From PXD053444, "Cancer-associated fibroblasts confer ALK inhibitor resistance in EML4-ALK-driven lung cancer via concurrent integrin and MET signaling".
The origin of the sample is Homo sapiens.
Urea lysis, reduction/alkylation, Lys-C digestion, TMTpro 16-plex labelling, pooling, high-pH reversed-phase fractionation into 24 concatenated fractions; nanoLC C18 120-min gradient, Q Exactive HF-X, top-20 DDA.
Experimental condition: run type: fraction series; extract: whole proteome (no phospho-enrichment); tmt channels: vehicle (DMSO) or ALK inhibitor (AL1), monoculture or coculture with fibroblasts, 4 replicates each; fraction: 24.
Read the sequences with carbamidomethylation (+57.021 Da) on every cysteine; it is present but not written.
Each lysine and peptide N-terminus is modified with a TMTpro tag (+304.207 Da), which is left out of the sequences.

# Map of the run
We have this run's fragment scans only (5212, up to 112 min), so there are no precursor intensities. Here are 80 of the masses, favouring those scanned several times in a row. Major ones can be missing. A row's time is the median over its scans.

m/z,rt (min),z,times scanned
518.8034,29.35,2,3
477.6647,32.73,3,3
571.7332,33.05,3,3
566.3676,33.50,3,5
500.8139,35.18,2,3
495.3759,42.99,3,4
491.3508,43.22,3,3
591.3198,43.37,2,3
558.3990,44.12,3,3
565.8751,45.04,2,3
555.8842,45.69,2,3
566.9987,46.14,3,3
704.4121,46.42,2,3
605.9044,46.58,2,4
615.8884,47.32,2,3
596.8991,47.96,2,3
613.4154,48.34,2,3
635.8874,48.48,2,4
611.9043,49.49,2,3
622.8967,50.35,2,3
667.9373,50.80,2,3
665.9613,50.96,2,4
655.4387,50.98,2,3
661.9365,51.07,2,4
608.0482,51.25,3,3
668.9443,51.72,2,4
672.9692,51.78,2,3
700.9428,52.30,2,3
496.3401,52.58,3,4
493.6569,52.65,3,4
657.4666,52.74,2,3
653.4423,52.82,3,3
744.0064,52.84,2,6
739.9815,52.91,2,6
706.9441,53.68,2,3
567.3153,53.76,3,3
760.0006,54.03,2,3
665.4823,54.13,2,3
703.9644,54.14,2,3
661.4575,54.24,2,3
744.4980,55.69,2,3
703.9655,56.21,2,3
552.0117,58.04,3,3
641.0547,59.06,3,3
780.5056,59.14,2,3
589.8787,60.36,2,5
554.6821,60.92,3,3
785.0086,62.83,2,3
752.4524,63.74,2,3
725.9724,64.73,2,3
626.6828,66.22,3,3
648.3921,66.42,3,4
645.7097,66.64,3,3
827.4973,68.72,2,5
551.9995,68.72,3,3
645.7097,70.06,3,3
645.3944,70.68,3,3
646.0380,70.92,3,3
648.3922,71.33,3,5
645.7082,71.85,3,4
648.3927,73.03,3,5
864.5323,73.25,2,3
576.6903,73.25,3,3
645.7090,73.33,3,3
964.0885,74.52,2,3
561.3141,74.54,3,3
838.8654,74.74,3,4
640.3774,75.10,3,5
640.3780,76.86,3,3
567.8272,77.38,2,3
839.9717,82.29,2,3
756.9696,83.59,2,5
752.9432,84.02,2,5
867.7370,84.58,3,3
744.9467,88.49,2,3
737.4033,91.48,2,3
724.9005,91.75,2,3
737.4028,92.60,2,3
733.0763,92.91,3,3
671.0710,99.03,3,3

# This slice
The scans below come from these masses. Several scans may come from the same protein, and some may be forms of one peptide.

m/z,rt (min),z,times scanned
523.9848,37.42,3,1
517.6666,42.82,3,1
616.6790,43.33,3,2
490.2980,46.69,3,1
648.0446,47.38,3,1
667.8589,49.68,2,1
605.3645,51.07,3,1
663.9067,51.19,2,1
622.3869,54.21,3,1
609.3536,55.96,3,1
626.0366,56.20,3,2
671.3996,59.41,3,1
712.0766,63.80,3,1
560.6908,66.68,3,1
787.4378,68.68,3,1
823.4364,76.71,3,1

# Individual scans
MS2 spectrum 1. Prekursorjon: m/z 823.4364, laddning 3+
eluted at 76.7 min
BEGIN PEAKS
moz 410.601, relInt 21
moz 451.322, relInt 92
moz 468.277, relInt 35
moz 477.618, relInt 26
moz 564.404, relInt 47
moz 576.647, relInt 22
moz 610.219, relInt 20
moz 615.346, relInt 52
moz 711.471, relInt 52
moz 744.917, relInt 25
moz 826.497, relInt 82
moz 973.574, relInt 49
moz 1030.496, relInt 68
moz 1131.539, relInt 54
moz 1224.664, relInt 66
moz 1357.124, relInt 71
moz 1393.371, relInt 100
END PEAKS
Identified fragments: y1 +K = 451.322, y2 +L = 564.404, y3 +F = 711.471, y4 +D = 826.497, y5 +F = 973.574, y7 +HN = 1224.664, b1 +Y = 468.277, b2 +F = 615.346, b5 +WND = 1030.496, b6 +T = 1131.539
Leading candidate: YFWNDTIHNFDFLK
Probability: 99%
Could also be: none found

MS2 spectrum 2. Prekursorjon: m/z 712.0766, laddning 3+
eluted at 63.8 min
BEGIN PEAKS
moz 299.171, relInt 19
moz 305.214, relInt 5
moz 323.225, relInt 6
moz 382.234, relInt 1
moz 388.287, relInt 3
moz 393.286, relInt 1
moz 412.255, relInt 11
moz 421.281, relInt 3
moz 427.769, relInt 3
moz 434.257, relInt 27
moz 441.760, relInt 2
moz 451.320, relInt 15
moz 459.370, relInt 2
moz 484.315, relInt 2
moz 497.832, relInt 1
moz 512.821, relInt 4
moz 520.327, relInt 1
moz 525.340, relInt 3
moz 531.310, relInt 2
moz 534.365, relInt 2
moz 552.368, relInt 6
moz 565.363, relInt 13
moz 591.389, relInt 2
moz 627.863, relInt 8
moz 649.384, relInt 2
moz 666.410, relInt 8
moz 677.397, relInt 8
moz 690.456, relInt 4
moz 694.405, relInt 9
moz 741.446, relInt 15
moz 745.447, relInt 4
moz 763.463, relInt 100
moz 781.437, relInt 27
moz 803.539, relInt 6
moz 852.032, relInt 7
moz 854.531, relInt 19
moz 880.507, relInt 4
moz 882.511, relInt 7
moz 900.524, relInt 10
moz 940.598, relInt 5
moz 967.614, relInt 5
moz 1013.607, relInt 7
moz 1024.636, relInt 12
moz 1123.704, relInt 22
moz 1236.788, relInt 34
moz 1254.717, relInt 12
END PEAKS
Identified fragments: y1 +K = 451.320, y2 +N = 565.363, y3 +E = 694.405, y4 +S = 781.437, y5 +V = 880.507, b8 = 1254.717, b8^2+ = 627.863, b9^2+ +V = 677.397, intact tag = 305.214
Leading candidate: RFAVFLSEVSENK
Probability: 90%
Could also be: none found

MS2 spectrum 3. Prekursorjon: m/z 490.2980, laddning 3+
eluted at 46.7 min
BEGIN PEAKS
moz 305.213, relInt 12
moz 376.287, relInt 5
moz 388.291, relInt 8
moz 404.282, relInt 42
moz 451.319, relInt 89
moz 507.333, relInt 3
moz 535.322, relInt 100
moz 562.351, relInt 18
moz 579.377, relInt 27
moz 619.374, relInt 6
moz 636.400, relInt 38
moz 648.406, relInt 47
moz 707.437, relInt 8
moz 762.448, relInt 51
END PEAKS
Identified fragments: y1 +K = 451.319, y2 +Q = 579.377, y3 +G = 636.400, y4 +A = 707.437, b1 +V = 404.282, b2 +M = 535.322, b3 +L = 648.406, b4 +N = 762.448, y2-17 = 562.351, y3-17 = 619.374, a1 = 376.287, intact tag = 305.213
Leading candidate: VMLNAGQK
Probability: 99%
Could also be: none found

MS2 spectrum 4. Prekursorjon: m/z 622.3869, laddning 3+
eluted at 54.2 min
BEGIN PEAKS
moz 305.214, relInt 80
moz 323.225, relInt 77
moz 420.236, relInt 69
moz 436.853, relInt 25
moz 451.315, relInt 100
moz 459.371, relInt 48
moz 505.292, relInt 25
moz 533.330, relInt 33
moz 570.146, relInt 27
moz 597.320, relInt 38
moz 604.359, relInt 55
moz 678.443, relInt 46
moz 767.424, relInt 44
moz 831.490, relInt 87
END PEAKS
Identified fragments: y1 +K = 451.315, y3 +NL = 678.443, b1 +D = 420.236, b2 +I = 533.330, b3 +A = 604.359, b5 +IN = 831.490, intact tag = 305.214
Leading candidate: DIAINISRNLK
Probability: 90%
Could also be: none found

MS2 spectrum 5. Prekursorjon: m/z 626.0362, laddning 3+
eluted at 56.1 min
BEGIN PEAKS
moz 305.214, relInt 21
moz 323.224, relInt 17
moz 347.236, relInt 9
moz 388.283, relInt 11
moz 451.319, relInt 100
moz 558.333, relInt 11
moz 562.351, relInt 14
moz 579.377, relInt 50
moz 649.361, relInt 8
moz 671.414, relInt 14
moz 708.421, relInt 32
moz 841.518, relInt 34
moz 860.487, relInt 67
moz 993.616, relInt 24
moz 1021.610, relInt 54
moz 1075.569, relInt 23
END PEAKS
Identified fragments: y1 +K = 451.319, y2 +Q = 579.377, y3 +E = 708.421, y6 +GYF = 1075.569, b6 = 1021.610, b8^2+ +FE = 649.361, y2-17 = 562.351, b2-17 = 558.333, b3-17 = 671.414, b5-17 = 841.518, a6 = 993.616, intact tag = 305.214
Leading candidate: RNIIGYFEQK
Probability: 99%
Could also be: none found

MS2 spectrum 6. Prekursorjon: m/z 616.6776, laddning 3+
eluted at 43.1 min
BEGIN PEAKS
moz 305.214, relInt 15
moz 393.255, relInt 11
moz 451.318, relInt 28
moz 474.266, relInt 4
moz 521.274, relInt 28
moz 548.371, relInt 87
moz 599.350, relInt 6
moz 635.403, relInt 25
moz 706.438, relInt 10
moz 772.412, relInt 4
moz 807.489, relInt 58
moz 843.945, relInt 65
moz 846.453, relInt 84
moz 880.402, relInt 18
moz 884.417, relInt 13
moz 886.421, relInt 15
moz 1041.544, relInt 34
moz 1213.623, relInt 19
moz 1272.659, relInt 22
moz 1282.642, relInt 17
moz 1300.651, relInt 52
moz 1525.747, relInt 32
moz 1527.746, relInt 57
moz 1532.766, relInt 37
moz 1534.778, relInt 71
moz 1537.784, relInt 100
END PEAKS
Identified fragments: y1 +K = 451.318, y2 +P = 548.371, y3 +S = 635.403, y4 +A = 706.438, y5 +T = 807.489, b2 +FF = 599.350, b6 = 1041.544, b6^2+ = 521.274, b8 +TA = 1213.623, b9 +S = 1300.651, b9-18 = 1282.642, a9 = 1272.659, intact tag = 305.214
Leading candidate: FFRNGDTASPK
Probability: 99%
Could also be: none found

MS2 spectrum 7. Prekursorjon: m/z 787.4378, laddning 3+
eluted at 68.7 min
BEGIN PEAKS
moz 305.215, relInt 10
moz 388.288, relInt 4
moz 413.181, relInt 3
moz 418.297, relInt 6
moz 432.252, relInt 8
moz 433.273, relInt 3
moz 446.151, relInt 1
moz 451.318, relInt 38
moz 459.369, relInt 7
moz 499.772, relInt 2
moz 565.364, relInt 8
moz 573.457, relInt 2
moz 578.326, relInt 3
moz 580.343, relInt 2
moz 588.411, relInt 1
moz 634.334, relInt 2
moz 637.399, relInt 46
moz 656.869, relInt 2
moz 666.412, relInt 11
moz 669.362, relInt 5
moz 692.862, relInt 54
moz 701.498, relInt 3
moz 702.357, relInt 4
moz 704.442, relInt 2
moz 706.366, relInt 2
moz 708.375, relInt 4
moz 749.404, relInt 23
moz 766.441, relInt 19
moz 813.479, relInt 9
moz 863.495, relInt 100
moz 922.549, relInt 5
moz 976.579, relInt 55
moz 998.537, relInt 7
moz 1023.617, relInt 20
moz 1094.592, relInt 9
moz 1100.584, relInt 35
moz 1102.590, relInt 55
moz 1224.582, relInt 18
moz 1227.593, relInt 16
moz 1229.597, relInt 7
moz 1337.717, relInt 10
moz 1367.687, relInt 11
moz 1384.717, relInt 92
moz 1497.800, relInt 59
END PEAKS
Identified fragments: y1 +K = 451.318, y2 +W = 637.399, y3 +E = 766.441, y4 +P = 863.495, y4^2+ = 432.252, y5 +L = 976.579, b1 +L = 418.297, b2 +F = 565.364, b7^2+ = 578.326, b9 +ND = 1384.717, b9^2+ = 692.862, b10 +L = 1497.800, b10^2+ = 749.404, y9-18^2+ = 702.357, b3-17 = 704.442, b5-17 = 922.549, b9-17 = 1367.687, int PEW = 413.181, int SEND = 446.151, intact tag = 305.215
Leading candidate: LFRFASENDLPEWK
Probability: 99%
Could also be: none found

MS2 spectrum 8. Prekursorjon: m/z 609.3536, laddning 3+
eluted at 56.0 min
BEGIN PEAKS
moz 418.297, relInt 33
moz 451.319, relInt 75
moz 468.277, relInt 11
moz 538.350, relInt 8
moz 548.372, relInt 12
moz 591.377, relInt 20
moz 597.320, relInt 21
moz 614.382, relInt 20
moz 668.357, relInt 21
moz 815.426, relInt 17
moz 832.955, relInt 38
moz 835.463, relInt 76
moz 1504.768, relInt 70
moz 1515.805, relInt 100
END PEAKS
Identified fragments: y1 +K = 451.319, y2 +Y = 614.382, b1 +Y = 468.277, b2 +E = 597.320, b3 +A = 668.357, b4 +F = 815.426
Leading candidate: YEAFLQRYK
Probability: 99%
Could also be: none found

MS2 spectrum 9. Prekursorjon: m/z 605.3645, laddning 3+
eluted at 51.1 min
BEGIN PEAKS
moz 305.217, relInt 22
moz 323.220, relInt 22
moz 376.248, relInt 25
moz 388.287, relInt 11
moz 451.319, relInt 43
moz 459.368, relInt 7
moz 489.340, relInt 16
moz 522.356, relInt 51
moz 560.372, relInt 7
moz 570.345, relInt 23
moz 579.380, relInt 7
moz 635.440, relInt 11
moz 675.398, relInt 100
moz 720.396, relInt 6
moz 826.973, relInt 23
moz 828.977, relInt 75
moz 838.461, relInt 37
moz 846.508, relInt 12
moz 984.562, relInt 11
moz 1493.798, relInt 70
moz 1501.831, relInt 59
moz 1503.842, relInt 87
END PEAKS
Identified fragments: y1 +K = 451.319, y2 +Q = 579.380, y6^2+ = 570.345, b1 +A = 376.248, b3 +LA = 560.372, b4 +D = 675.398, b5 +Y = 838.461, y4-17 = 846.508
Leading candidate: ALADYIRQQK
Probability: 99%
Could also be: none found

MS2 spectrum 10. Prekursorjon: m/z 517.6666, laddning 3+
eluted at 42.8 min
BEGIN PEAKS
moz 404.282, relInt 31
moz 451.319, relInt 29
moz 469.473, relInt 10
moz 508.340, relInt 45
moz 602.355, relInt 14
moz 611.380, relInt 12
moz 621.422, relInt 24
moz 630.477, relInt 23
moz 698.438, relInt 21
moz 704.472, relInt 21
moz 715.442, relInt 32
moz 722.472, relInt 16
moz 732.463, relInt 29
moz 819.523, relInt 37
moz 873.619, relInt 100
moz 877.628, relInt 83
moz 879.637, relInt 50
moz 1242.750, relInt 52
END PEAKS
Identified fragments: y1 +K = 451.319, y2 +G = 508.340, y3 +L = 621.422, y4 +T = 722.472, y5 +P = 819.523, b4 = 732.463, b3-17 = 602.355, b4-17 = 715.442, a4 = 704.472
Leading candidate: RTGIPTLGK
Probability: 99%
Could also be: none found

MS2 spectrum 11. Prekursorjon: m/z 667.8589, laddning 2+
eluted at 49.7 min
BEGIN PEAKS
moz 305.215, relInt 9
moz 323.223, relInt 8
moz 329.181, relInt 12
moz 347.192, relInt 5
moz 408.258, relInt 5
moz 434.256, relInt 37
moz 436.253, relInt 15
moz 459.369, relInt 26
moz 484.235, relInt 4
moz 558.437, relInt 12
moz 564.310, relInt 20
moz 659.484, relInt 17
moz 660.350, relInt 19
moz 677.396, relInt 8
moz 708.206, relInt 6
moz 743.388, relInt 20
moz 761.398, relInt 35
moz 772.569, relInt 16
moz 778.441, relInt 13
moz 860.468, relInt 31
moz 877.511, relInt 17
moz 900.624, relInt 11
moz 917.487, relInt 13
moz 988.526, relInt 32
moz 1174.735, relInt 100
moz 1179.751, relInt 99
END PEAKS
Identified fragments: y3 +QSI = 347.192, b1 +E = 434.256, b3 +PE = 660.350, b4 +T = 761.398, b5 +V = 860.468, b6 +G = 917.487, b7 +A = 988.526, y3-18 = 329.181, b4-18 = 743.388, intact tag = 305.215
Leading candidate: EPETVGAQSI
Probability: 99%
Could also be: none found

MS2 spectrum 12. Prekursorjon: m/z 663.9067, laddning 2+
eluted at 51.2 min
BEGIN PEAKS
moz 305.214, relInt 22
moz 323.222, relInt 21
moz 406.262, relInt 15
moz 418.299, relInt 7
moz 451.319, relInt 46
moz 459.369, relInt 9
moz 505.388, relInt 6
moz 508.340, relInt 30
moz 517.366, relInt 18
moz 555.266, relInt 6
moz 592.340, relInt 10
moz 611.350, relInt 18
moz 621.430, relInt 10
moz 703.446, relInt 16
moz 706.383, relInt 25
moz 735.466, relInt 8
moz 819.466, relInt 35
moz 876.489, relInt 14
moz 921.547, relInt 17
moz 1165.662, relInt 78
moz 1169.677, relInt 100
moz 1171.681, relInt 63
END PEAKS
Identified fragments: y1 +K = 451.319, y2 +G = 508.340, y3 +L = 621.430, b1 +I = 418.299, b4 +ACG = 706.383, b5 +L = 819.466, b6 +G = 876.489, intact tag = 305.214
Leading candidate: IACGLGK
Probability: 80%
Could also be: GASWLGK - 10%
Different peptides fit this precursor.

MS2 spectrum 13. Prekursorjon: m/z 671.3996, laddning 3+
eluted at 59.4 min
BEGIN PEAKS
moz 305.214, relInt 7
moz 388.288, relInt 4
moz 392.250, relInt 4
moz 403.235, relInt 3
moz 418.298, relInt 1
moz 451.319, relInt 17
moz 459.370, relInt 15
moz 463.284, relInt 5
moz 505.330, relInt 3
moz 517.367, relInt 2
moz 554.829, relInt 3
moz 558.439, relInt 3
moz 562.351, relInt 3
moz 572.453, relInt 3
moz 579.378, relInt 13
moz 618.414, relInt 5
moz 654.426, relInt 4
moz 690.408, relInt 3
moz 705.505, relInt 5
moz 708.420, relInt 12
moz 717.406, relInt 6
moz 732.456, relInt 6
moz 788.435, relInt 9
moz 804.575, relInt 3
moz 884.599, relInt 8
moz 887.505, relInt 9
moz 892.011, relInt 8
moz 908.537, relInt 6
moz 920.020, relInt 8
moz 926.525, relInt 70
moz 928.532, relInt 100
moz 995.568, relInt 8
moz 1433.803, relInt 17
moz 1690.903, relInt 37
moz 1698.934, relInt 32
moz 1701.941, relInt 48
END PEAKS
Identified fragments: y1 +K = 451.319, y2 +Q = 579.378, y3 +E = 708.420, y5 +SI = 908.537, y6 +S = 995.568, y7^2+ +I = 554.829, b1 +S = 392.250, b2 +A = 463.284, b4^2+ +WR = 403.235, b10 = 1433.803, b10^2+ = 717.406, y2-17 = 562.351, y3-18 = 690.408, b4-17 = 788.435, b5-17 = 887.505, intact tag = 305.214
Leading candidate: SAWRVISSIEQK
Probability: 99%
Could also be: none found

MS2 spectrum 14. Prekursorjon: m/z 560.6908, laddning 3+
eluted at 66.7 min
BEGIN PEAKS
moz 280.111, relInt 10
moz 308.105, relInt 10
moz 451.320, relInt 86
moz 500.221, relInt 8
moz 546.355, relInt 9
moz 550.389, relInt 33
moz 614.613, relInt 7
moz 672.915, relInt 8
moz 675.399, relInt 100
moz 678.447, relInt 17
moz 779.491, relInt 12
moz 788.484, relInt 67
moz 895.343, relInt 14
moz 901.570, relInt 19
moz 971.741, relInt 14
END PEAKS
Identified fragments: y1 +K = 451.320, y2 +V = 550.389, y3 +Q = 678.447, y4 +T = 779.491, b2 +IQ = 546.355, b3 +E = 675.399, b4 +I = 788.484, b5 +L = 901.570
Leading candidate: IQEILTQVK
Probability: 98%
Could also be: none found

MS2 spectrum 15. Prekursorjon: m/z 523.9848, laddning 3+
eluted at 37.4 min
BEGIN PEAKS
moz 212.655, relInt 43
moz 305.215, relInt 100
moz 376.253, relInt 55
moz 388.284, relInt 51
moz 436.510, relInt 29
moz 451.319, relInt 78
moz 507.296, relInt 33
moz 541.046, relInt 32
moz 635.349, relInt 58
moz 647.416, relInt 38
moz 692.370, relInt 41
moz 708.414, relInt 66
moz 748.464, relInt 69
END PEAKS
Identified fragments: y1 +K = 451.319, b1 +A = 376.253, b2 +M = 507.296, b3 +Q = 635.349, b4 +G = 692.370, y3-17 = 647.416, y4-17 = 748.464, intact tag = 305.215
Leading candidate: AMQGLTGRK
Probability: 90%
Could also be: none found

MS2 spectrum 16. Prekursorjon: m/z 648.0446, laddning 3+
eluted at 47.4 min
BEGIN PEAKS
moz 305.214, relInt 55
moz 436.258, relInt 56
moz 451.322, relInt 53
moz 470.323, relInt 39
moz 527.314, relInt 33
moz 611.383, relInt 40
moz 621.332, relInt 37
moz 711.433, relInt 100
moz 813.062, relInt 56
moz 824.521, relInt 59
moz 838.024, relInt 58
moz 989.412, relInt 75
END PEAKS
Identified fragments: y1 +K = 451.322, y3 +PY = 711.433, y4 +I = 824.521, b1 +M = 436.258, b3 +GQ = 621.332, intact tag = 305.214
Leading candidate: MGQNLNRIPYK
Probability: 99%
Could also be: none found

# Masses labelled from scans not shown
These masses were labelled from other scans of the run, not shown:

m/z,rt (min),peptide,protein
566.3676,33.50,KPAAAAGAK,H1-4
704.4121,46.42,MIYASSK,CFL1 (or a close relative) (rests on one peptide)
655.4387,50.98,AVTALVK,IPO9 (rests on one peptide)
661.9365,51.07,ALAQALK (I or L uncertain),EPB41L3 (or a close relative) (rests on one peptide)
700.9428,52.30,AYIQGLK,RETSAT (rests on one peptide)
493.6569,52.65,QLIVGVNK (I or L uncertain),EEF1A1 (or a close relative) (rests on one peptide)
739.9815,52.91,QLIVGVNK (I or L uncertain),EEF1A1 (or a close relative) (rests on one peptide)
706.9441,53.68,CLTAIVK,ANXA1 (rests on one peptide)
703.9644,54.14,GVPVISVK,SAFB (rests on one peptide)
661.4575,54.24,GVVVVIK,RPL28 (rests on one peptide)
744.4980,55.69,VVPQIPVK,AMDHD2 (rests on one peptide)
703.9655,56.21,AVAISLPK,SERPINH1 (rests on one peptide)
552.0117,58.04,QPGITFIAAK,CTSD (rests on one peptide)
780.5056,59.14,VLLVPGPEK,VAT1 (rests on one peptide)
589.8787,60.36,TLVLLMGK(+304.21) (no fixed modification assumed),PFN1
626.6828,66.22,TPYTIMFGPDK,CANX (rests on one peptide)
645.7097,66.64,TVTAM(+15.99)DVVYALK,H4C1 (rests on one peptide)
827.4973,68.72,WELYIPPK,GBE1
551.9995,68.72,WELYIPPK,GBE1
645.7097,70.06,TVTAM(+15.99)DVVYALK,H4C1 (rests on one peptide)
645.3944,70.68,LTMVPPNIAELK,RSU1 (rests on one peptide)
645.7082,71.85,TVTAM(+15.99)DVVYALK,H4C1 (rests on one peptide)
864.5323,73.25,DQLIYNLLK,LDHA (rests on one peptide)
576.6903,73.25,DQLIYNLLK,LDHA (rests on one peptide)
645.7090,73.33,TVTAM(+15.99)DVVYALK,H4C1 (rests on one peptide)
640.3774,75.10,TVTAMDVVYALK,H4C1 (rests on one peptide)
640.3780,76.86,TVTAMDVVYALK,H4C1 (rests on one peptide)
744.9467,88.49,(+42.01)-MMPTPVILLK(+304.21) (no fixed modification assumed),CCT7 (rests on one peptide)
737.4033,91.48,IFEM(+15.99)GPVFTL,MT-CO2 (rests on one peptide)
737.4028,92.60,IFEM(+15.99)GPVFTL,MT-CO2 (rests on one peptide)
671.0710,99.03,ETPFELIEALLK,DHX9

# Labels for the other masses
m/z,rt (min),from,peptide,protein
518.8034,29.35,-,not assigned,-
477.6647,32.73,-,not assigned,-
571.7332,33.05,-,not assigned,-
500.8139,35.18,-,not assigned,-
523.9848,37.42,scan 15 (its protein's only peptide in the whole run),AMQGLTGRK,U2AF2 (rests on one peptide)
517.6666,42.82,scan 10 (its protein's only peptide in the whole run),RTGIPTLGK,MTHFD2 (rests on one peptide)
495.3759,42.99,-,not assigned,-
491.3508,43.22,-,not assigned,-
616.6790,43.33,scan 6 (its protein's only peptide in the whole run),FFRNGDTASPK,P4HB (rests on one peptide)
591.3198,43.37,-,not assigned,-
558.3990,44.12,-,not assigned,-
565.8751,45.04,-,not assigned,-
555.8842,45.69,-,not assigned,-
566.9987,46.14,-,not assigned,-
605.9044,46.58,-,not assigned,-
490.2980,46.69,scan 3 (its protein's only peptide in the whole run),VMLNAGQK,TNS1 (rests on one peptide)
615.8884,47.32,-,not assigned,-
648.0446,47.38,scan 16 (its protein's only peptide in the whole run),MGQNLNRIPYK,ILK (rests on one peptide)
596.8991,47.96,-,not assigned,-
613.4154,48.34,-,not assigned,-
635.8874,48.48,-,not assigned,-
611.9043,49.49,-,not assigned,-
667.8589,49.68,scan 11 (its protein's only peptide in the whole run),EPETVGAQSI,PCM1 (rests on one peptide)
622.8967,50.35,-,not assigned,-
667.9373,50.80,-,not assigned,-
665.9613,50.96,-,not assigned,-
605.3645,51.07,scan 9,ALADYIRQQK,ERP44
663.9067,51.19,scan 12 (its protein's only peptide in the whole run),IACGLGK (uncertain),"JKAMP, if the peptide is right (rests on one peptide)"
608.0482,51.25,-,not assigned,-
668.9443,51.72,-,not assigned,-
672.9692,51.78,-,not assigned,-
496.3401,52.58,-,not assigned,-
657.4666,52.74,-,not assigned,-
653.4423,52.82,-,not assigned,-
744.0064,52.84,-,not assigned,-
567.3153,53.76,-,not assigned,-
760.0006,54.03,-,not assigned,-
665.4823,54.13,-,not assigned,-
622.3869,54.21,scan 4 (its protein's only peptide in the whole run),DIAINISRNLK,BLOC1S2 (rests on one peptide)
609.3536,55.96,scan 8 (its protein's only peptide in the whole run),YEAFLQRYK,MYO1C (rests on one peptide)
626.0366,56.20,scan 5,RNIIGYFEQK,ERP44
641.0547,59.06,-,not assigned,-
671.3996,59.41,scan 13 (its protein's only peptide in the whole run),SAWRVISSIEQK,YWHAQ (rests on one peptide)
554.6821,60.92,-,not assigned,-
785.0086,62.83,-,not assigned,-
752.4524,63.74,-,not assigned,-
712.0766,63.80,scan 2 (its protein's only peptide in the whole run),RFAVFLSEVSENK,LRRC8A (or a close relative) (rests on one peptide)
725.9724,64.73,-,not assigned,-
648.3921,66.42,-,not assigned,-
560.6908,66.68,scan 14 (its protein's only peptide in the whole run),IQEILTQVK,IGF2BP3 (rests on one peptide)
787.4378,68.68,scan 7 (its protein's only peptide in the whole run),LFRFASENDLPEWK,RANBP1 (rests on one peptide)
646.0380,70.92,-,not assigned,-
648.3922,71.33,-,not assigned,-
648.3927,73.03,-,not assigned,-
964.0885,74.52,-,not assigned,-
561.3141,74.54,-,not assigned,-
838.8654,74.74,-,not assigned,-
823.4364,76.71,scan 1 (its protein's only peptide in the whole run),YFWNDTIHNFDFLK,ATP13A3 (rests on one peptide)
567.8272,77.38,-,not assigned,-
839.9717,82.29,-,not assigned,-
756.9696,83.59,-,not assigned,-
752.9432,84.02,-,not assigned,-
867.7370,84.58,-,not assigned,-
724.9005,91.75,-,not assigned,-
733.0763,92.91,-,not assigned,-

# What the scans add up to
- Scans 5 and 9: 2 peptides of Endoplasmic reticulum resident protein 44 (ERP44, Q9BS26). These scans cover residues 131-140 and 161-170 of its 406 residues.